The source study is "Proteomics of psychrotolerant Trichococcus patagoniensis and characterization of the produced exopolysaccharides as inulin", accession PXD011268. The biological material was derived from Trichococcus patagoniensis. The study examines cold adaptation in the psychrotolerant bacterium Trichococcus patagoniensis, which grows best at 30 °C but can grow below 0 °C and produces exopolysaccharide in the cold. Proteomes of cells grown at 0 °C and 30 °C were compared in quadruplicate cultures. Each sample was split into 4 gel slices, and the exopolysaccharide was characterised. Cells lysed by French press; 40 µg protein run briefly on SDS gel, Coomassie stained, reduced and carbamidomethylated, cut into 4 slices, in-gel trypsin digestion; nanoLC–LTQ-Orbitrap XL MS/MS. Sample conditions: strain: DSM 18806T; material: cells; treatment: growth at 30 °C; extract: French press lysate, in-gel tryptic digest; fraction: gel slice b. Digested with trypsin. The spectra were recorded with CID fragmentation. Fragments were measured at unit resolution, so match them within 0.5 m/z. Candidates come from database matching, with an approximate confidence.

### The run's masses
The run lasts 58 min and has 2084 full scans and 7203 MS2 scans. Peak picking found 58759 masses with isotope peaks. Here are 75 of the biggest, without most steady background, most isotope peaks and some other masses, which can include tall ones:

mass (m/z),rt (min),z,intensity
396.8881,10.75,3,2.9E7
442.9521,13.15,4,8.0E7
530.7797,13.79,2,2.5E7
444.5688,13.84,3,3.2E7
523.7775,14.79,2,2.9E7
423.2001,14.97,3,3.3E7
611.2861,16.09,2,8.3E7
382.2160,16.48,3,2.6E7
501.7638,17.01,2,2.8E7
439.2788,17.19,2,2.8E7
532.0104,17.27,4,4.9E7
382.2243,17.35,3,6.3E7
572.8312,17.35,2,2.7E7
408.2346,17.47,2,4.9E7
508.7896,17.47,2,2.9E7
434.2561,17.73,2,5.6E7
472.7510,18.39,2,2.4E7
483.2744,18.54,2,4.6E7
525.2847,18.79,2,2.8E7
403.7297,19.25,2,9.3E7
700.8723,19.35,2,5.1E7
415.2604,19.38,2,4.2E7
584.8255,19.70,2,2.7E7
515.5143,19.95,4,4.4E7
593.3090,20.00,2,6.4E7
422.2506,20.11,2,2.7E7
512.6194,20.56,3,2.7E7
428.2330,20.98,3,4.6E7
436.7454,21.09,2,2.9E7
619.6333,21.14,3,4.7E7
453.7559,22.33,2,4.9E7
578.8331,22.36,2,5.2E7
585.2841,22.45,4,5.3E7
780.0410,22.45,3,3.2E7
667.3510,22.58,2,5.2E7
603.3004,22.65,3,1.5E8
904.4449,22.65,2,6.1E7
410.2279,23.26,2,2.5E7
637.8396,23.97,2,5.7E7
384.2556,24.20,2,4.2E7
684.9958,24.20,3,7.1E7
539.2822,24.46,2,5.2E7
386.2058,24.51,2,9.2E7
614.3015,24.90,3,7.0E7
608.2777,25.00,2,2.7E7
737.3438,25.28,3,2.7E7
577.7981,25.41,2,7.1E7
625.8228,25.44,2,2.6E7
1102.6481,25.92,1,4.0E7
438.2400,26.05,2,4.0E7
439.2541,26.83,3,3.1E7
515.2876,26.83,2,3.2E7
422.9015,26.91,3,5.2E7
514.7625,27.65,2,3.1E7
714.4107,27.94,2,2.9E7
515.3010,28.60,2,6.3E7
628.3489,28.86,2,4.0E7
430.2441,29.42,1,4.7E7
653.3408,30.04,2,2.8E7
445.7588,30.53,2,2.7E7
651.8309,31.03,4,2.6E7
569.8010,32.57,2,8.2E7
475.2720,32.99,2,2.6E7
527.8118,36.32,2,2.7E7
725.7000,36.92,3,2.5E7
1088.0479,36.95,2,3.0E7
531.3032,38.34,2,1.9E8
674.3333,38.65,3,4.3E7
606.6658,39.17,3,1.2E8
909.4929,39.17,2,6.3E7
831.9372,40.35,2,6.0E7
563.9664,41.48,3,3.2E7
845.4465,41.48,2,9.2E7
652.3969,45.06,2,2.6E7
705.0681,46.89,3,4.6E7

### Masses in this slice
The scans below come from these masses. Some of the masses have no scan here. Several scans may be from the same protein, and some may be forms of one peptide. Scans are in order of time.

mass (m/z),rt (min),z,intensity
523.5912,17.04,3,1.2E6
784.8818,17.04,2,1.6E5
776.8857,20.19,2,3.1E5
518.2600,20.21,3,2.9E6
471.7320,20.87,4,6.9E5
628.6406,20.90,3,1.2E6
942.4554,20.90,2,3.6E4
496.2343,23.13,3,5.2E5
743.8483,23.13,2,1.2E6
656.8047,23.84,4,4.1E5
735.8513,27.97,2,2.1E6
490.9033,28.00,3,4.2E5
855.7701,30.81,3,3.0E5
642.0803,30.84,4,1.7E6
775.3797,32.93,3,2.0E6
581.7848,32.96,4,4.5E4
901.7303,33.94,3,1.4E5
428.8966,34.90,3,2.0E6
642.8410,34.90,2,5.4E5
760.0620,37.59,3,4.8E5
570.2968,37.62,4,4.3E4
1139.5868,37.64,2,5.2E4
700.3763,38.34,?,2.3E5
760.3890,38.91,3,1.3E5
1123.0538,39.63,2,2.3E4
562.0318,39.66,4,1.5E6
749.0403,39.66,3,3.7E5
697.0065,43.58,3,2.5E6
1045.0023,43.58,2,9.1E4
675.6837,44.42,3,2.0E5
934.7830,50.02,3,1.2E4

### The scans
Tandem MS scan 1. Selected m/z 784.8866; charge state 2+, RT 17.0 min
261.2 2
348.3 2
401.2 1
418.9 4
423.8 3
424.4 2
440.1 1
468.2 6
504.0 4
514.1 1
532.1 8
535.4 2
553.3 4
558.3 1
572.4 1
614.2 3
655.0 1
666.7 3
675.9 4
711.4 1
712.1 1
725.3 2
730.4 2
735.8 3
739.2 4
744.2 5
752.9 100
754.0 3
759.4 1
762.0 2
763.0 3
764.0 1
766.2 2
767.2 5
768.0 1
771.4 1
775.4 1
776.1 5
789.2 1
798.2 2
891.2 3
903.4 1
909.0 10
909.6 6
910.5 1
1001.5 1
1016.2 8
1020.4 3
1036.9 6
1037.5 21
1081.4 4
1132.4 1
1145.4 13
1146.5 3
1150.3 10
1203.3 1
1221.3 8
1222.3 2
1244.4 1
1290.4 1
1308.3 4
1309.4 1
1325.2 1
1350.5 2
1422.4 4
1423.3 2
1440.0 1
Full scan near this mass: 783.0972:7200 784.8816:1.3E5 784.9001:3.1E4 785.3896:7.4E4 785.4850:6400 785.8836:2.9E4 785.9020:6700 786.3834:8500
Best candidate: M(+15.99)AEAIKENIEYNK
Probability: 0.99
Source protein: UDP-galactopyranose mutase (C8U37_10244, A0A2T5IQ39)
Marked peaks: y2 = 261.2, b4 = 418.9, y3 = 423.8, a5 = 504.0, b5 = 532.1, y11-H2O 2+ = 666.7, y11 2+ = 675.9, y7-H2O = 891.2, y7 = 909.0, b9 = 1016.2, y8-NH3 = 1020.4, y8 = 1037.5, b10 = 1145.4, b10 iso1 = 1146.5, y9 = 1150.3, y10 = 1221.3, y10 iso1 = 1222.3, b11 = 1308.3, b11 iso1 = 1309.4, y11 = 1350.5, b12 = 1422.4, b12 iso1 = 1423.3

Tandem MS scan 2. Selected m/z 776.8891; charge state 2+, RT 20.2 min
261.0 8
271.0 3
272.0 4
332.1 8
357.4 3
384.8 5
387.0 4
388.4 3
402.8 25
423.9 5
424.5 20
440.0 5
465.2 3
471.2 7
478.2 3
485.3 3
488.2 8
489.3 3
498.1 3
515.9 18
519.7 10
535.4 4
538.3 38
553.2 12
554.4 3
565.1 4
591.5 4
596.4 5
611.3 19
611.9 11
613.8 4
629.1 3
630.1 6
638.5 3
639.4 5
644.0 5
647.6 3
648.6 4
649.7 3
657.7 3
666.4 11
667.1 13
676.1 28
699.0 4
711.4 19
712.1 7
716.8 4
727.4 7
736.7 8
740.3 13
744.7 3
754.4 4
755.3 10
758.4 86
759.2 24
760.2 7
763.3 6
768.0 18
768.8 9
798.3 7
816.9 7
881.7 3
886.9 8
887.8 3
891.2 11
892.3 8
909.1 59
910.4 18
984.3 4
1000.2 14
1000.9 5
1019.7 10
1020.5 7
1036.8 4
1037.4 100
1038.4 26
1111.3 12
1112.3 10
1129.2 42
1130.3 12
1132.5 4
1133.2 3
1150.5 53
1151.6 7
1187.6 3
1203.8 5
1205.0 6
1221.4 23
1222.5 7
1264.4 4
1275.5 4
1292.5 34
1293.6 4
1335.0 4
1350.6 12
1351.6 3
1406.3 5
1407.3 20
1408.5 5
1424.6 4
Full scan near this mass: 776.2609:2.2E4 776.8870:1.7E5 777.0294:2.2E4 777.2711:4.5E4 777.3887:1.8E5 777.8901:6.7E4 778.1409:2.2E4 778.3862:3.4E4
Relative to scan 1, the neutral mass is about 16.00 Da lighter. Recurring here: that scan's y2, y3, y7, y8, y9, y10, y11 and y11 2+. Shifted by that mass: that scan's b4 to 402.8, b5 to 515.9, b9 to 1000.2, b10 to 1129.2, b11 to 1292.5.
Best candidate: MAEAIKENIEYNK
Probability: 0.99
Source protein: UDP-galactopyranose mutase (C8U37_10244, A0A2T5IQ39)
Marked peaks: y2 = 261.0, b3 = 332.1, b4 = 402.8, y3 = 423.9, b5-H2O = 498.1, b5 = 515.9, y4 = 553.2, y4 iso1 = 554.4, y10 2+ = 611.3, y11 2+ = 676.1, y12 2+ = 711.4, b7-H2O = 755.3, y7-H2O = 891.2, y7 = 909.1, b9 = 1000.2, y8 = 1037.4, y8 iso1 = 1038.4, b10-H2O = 1111.3, b10 = 1129.2, b10 iso1 = 1130.3, y9-H2O = 1132.5, y9 = 1150.5, y9 iso1 = 1151.6, y10 = 1221.4, y10 iso1 = 1222.5, b11-NH3 = 1275.5, b11 = 1292.5, b11 iso1 = 1293.6, y11 = 1350.6, y11 iso1 = 1351.6

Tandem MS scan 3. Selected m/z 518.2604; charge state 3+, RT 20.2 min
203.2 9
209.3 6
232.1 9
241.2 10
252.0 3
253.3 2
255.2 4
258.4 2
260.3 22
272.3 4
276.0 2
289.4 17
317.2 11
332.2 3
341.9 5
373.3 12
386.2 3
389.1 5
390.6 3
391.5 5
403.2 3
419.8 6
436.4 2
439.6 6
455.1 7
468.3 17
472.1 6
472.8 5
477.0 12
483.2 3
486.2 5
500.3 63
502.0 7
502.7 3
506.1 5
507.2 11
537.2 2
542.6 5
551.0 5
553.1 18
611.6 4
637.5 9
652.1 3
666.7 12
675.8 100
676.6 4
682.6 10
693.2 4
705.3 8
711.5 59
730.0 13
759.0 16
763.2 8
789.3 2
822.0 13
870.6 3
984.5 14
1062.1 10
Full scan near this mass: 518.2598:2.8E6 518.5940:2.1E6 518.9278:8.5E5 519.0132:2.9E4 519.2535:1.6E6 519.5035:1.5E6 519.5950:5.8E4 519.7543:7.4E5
Same neutral mass as scan 2, at another charge and at about the same time. The peaks in common include that scan's b3, b4, y10 2+, y11 2+ and y12 2+.
Best candidate: MAEAIKENIEYNK
Probability: 0.99
Source protein: UDP-galactopyranose mutase (C8U37_10244, A0A2T5IQ39)
Marked peaks: b2 = 203.2, b3 = 332.2, b4 = 403.2, b9 2+ = 500.3, y10 2+ = 611.6, y11 2+ = 675.8, y12 2+ = 711.5

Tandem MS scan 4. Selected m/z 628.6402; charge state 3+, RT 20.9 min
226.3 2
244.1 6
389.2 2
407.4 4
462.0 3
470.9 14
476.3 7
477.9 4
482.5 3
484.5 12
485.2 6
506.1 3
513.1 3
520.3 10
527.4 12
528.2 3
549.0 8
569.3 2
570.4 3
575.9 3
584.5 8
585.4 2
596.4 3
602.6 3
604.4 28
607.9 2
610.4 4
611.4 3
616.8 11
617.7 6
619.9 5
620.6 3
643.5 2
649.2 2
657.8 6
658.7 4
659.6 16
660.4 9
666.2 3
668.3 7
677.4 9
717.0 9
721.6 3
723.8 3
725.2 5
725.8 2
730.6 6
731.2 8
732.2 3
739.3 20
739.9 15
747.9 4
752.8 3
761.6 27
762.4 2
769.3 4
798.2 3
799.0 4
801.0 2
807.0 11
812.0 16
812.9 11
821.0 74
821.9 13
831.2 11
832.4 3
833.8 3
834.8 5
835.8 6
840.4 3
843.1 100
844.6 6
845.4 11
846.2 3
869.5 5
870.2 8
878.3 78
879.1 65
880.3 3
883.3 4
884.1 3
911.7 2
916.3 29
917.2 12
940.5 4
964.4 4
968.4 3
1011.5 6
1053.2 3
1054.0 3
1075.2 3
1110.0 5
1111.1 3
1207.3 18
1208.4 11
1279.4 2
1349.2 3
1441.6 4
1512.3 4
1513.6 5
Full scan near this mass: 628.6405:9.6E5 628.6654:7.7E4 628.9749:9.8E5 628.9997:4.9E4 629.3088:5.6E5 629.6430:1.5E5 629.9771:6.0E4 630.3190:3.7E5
Best candidate: KAYGEQPGHAQFYYPK
Probability: 0.99
Source protein: UDP-galactopyranose mutase (C8U37_10244, A0A2T5IQ39)
Marked peaks: y2 = 244.1, b9 2+ = 484.5, b10 2+ = 520.3, y8 2+ = 527.4, y10 2+ = 604.4, b12 2+ = 657.8, y11 2+ = 668.3, b6 = 677.4, y5 = 717.0, b13 2+ = 739.3, y13 2+ = 761.6, b14-H2O 2+ = 812.0, b14 2+ = 821.0, b8 = 831.2, b8 iso1 = 832.4, y14 2+ = 843.1, y6 = 845.4, y6 iso1 = 846.2, y15 2+ = 878.3, y7 = 916.3, y7 iso1 = 917.2, b9 = 968.4, y10 = 1207.3, y10 iso1 = 1208.4

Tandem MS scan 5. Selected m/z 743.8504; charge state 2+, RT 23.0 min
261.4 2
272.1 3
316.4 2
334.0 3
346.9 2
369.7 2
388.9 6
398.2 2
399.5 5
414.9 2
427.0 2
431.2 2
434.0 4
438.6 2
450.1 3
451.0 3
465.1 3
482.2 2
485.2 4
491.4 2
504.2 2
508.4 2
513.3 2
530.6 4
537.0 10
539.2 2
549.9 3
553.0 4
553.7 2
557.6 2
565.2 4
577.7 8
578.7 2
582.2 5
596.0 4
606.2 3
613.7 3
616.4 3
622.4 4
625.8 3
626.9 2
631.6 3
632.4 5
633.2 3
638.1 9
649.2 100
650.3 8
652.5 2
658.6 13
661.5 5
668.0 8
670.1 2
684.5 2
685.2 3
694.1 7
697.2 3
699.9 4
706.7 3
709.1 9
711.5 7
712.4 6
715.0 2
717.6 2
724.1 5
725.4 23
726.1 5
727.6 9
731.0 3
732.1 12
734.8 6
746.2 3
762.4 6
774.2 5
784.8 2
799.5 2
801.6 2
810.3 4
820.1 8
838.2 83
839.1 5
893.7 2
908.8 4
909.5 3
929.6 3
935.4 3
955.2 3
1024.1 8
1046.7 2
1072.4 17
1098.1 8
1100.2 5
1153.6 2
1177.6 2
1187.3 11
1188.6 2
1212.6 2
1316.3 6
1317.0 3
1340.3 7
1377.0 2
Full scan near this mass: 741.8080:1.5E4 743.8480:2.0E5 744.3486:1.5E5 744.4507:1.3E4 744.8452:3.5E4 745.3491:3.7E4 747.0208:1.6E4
Best candidate: VAEDYM(+15.99)IPYNQK
Probability: 0.99
Source protein: UDP-galactopyranose mutase (C8U37_10244, A0A2T5IQ39)
Marked peaks: y3 = 388.9, y8 2+ = 537.0, y5 = 649.2, y5 iso1 = 650.3, y10 2+ = 658.6, b7-H2O = 820.1, b7 = 838.2, b7 iso1 = 839.1, b8 = 935.4, y8 = 1072.4, y9 = 1187.3, y10 = 1316.3, b11 = 1340.3

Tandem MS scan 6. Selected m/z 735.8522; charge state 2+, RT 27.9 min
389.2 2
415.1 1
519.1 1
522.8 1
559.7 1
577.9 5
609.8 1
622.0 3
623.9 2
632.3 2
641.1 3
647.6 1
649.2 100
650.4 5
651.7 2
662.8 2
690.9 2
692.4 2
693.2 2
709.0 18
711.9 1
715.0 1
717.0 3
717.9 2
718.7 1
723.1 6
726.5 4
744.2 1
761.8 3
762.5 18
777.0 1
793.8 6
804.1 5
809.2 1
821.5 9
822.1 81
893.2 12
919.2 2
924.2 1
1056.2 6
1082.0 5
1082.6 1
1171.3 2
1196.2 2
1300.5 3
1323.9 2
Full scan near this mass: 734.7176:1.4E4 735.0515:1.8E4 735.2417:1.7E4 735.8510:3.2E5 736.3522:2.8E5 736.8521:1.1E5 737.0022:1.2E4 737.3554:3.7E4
Relative to scan 5, this peptide measures about 16.00 Da lighter. The peaks in common include that scan's y3 and y5. Shifted by that mass: that scan's b7 to 822.1, b8 to 919.2, y8 to 1056.2, y9 to 1171.3, y10 to 1300.5.
Best candidate: VAEDYMIPYNQK
Probability: 0.99
Source protein: UDP-galactopyranose mutase (C8U37_10244, A0A2T5IQ39)
Marked peaks: y3 = 389.2, b5 = 577.9, y5-NH3 = 632.3, y5 = 649.2, y5 iso1 = 650.4, b6-H2O = 690.9, b6 = 709.0, precursor-H2O 2+ = 726.5, y6 = 762.5, b7-H2O = 804.1, b7 = 822.1, y7 = 893.2, b8 = 919.2, y8 = 1056.2, y9 = 1171.3, b10 = 1196.2, y10 = 1300.5

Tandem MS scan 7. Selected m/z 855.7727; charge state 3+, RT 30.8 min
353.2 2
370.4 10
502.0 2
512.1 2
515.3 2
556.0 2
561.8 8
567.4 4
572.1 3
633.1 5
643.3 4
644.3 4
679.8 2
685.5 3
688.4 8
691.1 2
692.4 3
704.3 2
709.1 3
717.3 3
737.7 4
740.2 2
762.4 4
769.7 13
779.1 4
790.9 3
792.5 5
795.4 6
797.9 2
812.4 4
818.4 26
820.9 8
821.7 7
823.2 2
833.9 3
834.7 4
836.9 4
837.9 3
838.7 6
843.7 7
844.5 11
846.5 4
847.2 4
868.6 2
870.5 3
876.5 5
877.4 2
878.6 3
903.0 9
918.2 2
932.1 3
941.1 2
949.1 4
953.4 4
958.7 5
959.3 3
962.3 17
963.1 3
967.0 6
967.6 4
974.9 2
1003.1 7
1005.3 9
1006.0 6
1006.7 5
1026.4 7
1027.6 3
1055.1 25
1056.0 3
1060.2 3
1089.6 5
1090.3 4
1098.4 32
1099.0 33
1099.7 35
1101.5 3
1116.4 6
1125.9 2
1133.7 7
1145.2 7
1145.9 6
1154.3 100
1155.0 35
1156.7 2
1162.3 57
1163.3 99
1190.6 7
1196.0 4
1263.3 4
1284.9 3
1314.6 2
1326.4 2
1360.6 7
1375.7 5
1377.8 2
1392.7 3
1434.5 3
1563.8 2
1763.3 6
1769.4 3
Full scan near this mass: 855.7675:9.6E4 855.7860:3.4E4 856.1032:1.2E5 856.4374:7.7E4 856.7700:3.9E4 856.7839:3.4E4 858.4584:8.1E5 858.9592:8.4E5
Best candidate: LKQSGETSFLVLEKENEAGGLC(+57.02)R
Probability: 0.99
Source protein: UDP-galactopyranose mutase (C8U37_10244, A0A2T5IQ39)
Marked peaks: b3 = 370.4, b6 = 643.3, y12 2+ = 688.4, y7 = 762.4, y22 3+ = 818.4, y8 = 876.5, y8 iso1 = 877.4, y17 2+ = 962.3, b17 2+ = 967.0, y9 = 1005.3, y19 2+ = 1055.1, y20 2+ = 1099.0, y10 = 1133.7, y21 2+ = 1162.3, b11 = 1190.6, y12 = 1375.7

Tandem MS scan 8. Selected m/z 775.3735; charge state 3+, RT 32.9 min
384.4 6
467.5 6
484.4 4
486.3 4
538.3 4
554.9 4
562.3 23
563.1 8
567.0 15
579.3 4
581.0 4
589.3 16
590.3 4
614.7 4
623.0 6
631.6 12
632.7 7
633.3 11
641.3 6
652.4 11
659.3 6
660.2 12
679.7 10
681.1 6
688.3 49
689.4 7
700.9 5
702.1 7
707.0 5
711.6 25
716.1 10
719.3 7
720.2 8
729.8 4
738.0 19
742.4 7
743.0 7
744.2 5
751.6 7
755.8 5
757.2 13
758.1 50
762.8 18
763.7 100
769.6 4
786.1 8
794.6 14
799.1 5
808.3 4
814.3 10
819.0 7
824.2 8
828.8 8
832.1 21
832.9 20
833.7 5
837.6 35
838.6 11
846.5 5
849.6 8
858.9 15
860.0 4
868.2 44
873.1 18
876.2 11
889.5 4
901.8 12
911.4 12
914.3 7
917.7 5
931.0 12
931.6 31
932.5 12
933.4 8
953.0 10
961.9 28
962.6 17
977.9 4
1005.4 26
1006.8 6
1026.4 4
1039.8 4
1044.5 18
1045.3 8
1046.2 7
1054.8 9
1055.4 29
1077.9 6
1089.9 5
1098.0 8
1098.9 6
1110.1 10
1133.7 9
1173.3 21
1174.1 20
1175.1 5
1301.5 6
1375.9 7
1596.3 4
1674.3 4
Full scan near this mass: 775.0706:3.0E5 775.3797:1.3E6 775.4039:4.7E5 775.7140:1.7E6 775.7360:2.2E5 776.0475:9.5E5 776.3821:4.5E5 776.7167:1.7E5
Compared with scan 7, this peptide measures about 241.20 Da lighter. The peaks in common include that scan's y8, y9, y10, y12, y12 2+, y17 2+ and y19 2+. Moved by the same mass, divided by the ion's charge: that scan's b17 2+ to 846.5 (b15 2+ here).
Best candidate: QSGETSFLVLEKENEAGGLC(+57.02)R
Probability: 0.90
Source protein: UDP-galactopyranose mutase (C8U37_10244, A0A2T5IQ39)
Marked peaks: y5 = 562.3, y6 = 633.3, y12 2+ = 688.3, b13-H2O 2+ = 716.1, b7-H2O = 719.3, y13 2+ = 738.0, y14 2+ = 794.6, b15-H2O 2+ = 837.6, b15 2+ = 846.5, y15-H2O 2+ = 858.9, y15 2+ = 868.2, b16-H2O 2+ = 873.1, y8 = 876.2, y16 2+ = 911.4, b9-H2O = 931.6, y17-H2O 2+ = 953.0, y17 2+ = 961.9, y9 = 1005.4, b10-H2O = 1044.5, b10-H2O iso1 = 1045.3, y19 2+ = 1055.4, y10 = 1133.7, y12 = 1375.9

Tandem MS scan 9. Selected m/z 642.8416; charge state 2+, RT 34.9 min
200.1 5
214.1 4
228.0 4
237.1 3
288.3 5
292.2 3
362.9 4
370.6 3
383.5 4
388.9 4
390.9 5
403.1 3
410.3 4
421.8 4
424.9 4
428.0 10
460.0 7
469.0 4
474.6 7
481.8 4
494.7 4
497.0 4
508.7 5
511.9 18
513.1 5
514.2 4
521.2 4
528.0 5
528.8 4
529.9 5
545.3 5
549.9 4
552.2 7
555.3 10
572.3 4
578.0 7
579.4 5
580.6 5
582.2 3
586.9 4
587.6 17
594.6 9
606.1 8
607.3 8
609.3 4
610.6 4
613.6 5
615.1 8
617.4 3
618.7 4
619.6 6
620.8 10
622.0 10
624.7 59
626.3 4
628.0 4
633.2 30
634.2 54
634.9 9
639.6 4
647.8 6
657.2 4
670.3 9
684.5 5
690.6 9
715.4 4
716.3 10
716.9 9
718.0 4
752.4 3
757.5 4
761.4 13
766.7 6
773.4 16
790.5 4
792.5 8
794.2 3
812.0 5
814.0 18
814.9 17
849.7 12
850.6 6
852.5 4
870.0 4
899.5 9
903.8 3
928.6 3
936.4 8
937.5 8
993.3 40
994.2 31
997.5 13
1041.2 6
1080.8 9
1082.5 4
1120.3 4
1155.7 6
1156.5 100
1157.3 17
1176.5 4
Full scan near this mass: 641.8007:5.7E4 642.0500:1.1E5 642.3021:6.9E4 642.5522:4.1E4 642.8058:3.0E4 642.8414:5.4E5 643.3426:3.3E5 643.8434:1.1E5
Best candidate: KYGYGELWLR
Probability: 0.99
Source protein: UDP-galactopyranose mutase (C8U37_10244, A0A2T5IQ39)
Marked peaks: y2 = 288.3, b2 = 292.2, b5-NH3 = 552.2, y4 = 587.6, precursor-H2O 2+ = 634.2, a6 = 670.3, y5 = 716.3, y6 = 773.4, y7 = 936.4, y8 = 993.3, y8 iso1 = 994.2, b8 = 997.5, y9 = 1156.5

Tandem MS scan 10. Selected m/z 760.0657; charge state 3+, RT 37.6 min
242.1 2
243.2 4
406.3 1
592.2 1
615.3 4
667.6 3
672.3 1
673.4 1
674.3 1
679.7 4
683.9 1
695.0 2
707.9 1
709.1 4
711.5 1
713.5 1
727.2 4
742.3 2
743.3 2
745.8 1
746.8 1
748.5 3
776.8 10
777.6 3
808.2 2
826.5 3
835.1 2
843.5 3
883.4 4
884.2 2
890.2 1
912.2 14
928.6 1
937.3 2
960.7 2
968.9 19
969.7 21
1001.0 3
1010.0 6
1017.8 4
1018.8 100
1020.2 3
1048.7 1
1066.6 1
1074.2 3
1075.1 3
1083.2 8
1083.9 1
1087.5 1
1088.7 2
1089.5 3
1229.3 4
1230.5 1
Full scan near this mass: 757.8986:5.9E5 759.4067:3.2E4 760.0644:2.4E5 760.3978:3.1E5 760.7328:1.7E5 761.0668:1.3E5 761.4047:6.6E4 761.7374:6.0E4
Best candidate: IEVNGNVVSHPIEANIWQMK
Probability: 0.99
Source protein: UDP-galactopyranose mutase (C8U37_10244, A0A2T5IQ39)
Marked peaks: y10 2+ = 615.3, b7-NH3 = 709.1, y12 2+ = 727.2, y13 2+ = 776.8, y14 2+ = 826.5, y15 2+ = 883.4, b9 = 912.2, y17 2+ = 968.9, b18 2+ = 1001.0, y18 2+ = 1018.8, y19 2+ = 1083.2, y10 = 1229.3

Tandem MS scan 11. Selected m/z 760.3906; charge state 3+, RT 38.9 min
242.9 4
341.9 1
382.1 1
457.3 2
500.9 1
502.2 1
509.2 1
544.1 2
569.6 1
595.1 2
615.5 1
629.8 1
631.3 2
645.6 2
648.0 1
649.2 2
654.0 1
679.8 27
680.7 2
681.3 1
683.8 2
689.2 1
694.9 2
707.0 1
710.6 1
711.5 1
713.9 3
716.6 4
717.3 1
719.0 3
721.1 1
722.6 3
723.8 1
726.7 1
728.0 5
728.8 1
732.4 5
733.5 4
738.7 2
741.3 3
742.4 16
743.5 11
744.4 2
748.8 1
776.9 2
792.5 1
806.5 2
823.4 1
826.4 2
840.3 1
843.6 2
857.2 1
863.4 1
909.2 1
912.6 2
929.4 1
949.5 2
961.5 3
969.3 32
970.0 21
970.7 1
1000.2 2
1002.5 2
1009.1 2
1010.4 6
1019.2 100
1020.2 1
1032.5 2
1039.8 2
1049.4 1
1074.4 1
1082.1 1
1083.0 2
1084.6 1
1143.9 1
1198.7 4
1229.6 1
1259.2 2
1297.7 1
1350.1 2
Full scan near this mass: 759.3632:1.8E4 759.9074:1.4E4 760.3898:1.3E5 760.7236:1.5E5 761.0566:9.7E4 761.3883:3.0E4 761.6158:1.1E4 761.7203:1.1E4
Best candidate: IEVNGNVVSHPIEANIWQMK selected as M+1
Probability: 0.60
Close rivals: IEVN(+0.98)GNVVSHPIEANIWQMK (0.15); IEVNGNVVSHPIEANIWQ(+0.98)MK (0.05); another sequence or form (0.20)
Source protein: UDP-galactopyranose mutase (C8U37_10244, A0A2T5IQ39), if the peptide is right
Marked peaks under the best match: y18 3+ = 679.8, b13 2+ = 694.9, y19 3+ = 722.6, y13 2+ = 776.9, y14 2+ = 826.4, y17 2+ = 969.3, y19 2+ = 1083.0

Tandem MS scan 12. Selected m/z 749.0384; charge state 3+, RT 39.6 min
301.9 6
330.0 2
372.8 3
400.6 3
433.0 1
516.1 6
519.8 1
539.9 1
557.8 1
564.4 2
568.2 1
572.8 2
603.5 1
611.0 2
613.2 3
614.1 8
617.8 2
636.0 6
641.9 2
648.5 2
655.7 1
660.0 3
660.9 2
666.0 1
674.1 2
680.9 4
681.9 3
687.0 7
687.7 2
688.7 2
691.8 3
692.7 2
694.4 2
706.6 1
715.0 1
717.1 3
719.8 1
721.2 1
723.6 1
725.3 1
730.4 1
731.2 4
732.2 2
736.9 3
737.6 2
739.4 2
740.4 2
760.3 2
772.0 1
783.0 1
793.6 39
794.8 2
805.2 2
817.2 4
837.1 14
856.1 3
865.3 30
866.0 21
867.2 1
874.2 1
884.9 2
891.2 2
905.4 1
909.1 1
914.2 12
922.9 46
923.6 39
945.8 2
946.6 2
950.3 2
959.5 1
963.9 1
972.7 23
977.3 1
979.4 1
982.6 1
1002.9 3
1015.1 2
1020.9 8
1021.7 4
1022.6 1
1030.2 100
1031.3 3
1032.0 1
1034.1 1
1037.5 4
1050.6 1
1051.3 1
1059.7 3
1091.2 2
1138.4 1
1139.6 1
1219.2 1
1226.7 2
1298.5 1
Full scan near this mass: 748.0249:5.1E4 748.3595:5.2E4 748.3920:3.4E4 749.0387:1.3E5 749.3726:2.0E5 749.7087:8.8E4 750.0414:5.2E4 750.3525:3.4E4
Best candidate: SVDVDGSPFDIGGGHFLDVRR
Probability: 0.90
Source protein: UDP-galactopyranose mutase (C8U37_10244, A0A2T5IQ39)
Marked peaks: b3 = 301.9, b5 = 516.1, y11 2+ = 614.1, b7 = 660.0, b7 iso1 = 660.9, y19 3+ = 687.0, y14 2+ = 793.6, y15 2+ = 837.1, y16 2+ = 865.3, y17-H2O 2+ or y17-NH3 2+ = 914.2, y17 2+ = 922.9, y18 2+ = 972.7, y19-H2O 2+ = 1020.9, y19 2+ = 1030.2

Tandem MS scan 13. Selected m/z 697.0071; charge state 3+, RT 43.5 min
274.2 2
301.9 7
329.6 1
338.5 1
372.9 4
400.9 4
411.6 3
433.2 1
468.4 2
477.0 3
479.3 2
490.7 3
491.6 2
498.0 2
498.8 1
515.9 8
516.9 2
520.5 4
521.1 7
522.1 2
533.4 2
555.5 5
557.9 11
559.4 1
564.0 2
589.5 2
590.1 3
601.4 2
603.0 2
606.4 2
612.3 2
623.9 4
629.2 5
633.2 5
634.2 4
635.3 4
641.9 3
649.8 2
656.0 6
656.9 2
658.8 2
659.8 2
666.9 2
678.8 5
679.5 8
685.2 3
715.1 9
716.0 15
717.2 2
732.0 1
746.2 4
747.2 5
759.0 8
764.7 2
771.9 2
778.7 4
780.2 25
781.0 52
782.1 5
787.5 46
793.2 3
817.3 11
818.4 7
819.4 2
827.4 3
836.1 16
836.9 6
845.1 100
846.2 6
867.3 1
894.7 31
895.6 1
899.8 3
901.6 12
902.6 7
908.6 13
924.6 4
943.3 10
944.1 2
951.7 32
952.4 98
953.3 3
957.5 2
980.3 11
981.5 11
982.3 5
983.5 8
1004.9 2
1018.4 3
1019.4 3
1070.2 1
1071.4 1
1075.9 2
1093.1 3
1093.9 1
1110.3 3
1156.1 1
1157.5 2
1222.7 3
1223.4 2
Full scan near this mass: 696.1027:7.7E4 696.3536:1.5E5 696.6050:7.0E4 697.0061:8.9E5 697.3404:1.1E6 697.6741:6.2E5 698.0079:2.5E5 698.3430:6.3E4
Against scan 12, this peptide measures about 156.09 Da lighter. Moved by the same mass, divided by the ion's charge: that scan's y14 2+ to 715.1 (y13 2+ here), y15 2+ to 759.0 (y14 2+ here), y16 2+ to 787.5 (y15 2+ here), y17 2+ to 845.1 (y16 2+ here), y18 2+ to 894.7 (y17 2+ here).
Best candidate: SVDVDGSPFDIGGGHFLDVR
Probability: 0.99
Source protein: UDP-galactopyranose mutase (C8U37_10244, A0A2T5IQ39)
Marked peaks: b11-H2O 2+ or y16-H2O 3+ = 557.9, b13 2+ = 623.9, y12 2+ = 666.9, y13 2+ = 715.1, y14 2+ = 759.0, y15 2+ = 787.5, y16-H2O 2+ = 836.1, y16 2+ = 845.1, y17 2+ = 894.7, b18 2+ = 908.6, y18-H2O 2+ or y18-NH3 2+ = 943.3, y18 2+ = 952.4

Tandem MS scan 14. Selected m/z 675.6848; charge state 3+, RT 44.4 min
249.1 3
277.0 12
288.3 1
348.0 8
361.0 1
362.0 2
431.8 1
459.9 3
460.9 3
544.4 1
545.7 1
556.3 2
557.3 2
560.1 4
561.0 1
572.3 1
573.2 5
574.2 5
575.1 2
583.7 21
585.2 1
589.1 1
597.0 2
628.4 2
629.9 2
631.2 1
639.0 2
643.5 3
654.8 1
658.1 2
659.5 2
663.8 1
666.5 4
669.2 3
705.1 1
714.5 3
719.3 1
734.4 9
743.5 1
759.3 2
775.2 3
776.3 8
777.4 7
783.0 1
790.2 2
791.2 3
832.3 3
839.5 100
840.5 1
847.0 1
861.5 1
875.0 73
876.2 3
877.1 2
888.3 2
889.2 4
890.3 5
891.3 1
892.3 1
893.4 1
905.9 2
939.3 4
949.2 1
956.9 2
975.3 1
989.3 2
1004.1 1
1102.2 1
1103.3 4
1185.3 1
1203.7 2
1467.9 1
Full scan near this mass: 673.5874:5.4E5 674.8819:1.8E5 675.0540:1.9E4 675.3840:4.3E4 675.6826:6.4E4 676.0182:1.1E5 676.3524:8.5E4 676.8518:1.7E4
Best candidate: FEAPLPDFYSEKLAELR
Probability: 0.90
Source protein: Pseudouridine synthase (C8U37_10890, A0A2T5IL43)
Marked peaks: a2 = 249.1, b2 = 277.0, b3 = 348.0, y14 3+ = 560.1, y15 3+ = 583.7, y12 2+ = 734.4, y13 2+ = 791.2, y14 2+ = 839.5, y15 2+ = 875.0, y16 2+ = 939.3

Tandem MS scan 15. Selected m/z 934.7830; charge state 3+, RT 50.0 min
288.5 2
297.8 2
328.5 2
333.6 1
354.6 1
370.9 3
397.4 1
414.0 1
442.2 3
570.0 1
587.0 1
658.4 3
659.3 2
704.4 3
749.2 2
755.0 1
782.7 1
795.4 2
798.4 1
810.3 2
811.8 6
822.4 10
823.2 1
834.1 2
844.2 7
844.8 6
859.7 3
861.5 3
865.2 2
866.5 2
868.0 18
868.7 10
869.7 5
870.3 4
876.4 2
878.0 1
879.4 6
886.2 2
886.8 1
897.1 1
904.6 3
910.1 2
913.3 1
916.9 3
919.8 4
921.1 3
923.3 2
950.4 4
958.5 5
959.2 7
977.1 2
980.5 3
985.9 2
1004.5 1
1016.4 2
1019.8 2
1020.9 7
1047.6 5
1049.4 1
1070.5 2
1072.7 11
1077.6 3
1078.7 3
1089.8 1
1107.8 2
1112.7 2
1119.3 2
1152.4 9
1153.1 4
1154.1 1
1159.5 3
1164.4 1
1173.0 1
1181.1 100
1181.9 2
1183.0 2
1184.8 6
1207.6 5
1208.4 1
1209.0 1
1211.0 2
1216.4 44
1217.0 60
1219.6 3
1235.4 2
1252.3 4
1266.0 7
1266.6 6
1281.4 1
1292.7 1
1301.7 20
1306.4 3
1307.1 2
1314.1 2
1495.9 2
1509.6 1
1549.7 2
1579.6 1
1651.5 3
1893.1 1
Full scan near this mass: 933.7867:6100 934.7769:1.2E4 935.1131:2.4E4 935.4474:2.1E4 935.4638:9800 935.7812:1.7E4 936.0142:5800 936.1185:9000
Best candidate: SIAVAGC(+57.02)NLGSEM(+15.99)PKDFVDWIYWK
Probability: 0.99
Source protein: UDP-galactopyranose mutase (C8U37_10244, A0A2T5IQ39)
Marked peaks: b5 = 442.2, y12 2+ = 822.4, y22 3+ = 868.0, y15 2+ = 959.2, y17 2+ = 1072.7, y18 2+ = 1152.4, b12 = 1159.5, y19 2+ = 1181.1, y20-H2O 2+ = 1207.6, y20 2+ = 1217.0, y21 2+ = 1266.0, y22 2+ = 1301.7, b13 = 1306.4

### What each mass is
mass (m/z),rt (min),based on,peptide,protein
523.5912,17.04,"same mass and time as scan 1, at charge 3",M(+15.99)AEAIKENIEYNK,UDP-galactopyranose mutase (A0A2T5IQ39)
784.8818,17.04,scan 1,M(+15.99)AEAIKENIEYNK,UDP-galactopyranose mutase (A0A2T5IQ39)
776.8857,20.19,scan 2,MAEAIKENIEYNK,UDP-galactopyranose mutase (A0A2T5IQ39)
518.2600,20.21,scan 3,MAEAIKENIEYNK,UDP-galactopyranose mutase (A0A2T5IQ39)
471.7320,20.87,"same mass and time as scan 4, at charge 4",KAYGEQPGHAQFYYPK,UDP-galactopyranose mutase (A0A2T5IQ39)
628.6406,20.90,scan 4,KAYGEQPGHAQFYYPK,UDP-galactopyranose mutase (A0A2T5IQ39)
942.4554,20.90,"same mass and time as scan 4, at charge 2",KAYGEQPGHAQFYYPK,UDP-galactopyranose mutase (A0A2T5IQ39)
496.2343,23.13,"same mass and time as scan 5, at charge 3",VAEDYM(+15.99)IPYNQK,UDP-galactopyranose mutase (A0A2T5IQ39)
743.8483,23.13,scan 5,VAEDYM(+15.99)IPYNQK,UDP-galactopyranose mutase (A0A2T5IQ39)
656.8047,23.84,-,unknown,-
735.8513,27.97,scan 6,VAEDYMIPYNQK,UDP-galactopyranose mutase (A0A2T5IQ39)
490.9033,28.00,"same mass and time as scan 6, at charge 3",VAEDYMIPYNQK,UDP-galactopyranose mutase (A0A2T5IQ39)
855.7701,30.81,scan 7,LKQSGETSFLVLEKENEAGGLC(+57.02)R,UDP-galactopyranose mutase (A0A2T5IQ39)
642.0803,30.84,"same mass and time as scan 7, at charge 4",LKQSGETSFLVLEKENEAGGLC(+57.02)R,UDP-galactopyranose mutase (A0A2T5IQ39)
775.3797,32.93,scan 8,QSGETSFLVLEKENEAGGLC(+57.02)R,UDP-galactopyranose mutase (A0A2T5IQ39)
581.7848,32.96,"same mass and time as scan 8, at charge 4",QSGETSFLVLEKENEAGGLC(+57.02)R,UDP-galactopyranose mutase (A0A2T5IQ39)
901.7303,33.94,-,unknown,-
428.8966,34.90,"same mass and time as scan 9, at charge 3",KYGYGELWLR,UDP-galactopyranose mutase (A0A2T5IQ39)
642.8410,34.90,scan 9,KYGYGELWLR,UDP-galactopyranose mutase (A0A2T5IQ39)
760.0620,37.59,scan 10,IEVNGNVVSHPIEANIWQMK,UDP-galactopyranose mutase (A0A2T5IQ39)
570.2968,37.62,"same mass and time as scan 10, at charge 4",IEVNGNVVSHPIEANIWQMK,UDP-galactopyranose mutase (A0A2T5IQ39)
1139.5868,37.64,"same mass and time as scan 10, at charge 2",IEVNGNVVSHPIEANIWQMK,UDP-galactopyranose mutase (A0A2T5IQ39)
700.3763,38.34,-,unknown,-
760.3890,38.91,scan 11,IEVNGNVVSHPIEANIWQMK selected as M+1 (uncertain),"UDP-galactopyranose mutase (A0A2T5IQ39), if the peptide is right"
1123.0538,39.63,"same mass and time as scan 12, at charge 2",SVDVDGSPFDIGGGHFLDVRR,UDP-galactopyranose mutase (A0A2T5IQ39)
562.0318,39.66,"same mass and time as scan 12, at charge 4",SVDVDGSPFDIGGGHFLDVRR,UDP-galactopyranose mutase (A0A2T5IQ39)
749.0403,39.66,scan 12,SVDVDGSPFDIGGGHFLDVRR,UDP-galactopyranose mutase (A0A2T5IQ39)
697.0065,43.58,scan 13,SVDVDGSPFDIGGGHFLDVR,UDP-galactopyranose mutase (A0A2T5IQ39)
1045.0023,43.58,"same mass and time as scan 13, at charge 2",SVDVDGSPFDIGGGHFLDVR,UDP-galactopyranose mutase (A0A2T5IQ39)
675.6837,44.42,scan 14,FEAPLPDFYSEKLAELR,Pseudouridine synthase (A0A2T5IL43)
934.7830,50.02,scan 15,SIAVAGC(+57.02)NLGSEM(+15.99)PKDFVDWIYWK,UDP-galactopyranose mutase (A0A2T5IQ39)

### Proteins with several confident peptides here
- Scans 1, 2, 3, 4, 5, 6, 7, 8, 9, 10, 12, 13 and 15: 10 peptides of UDP-galactopyranose mutase (C8U37_10244, A0A2T5IQ39). These scans cover residues 19-62, 87-106, 116-139, 144-155 and 188-226 of its 412 residues. Scan 11 may belong here too.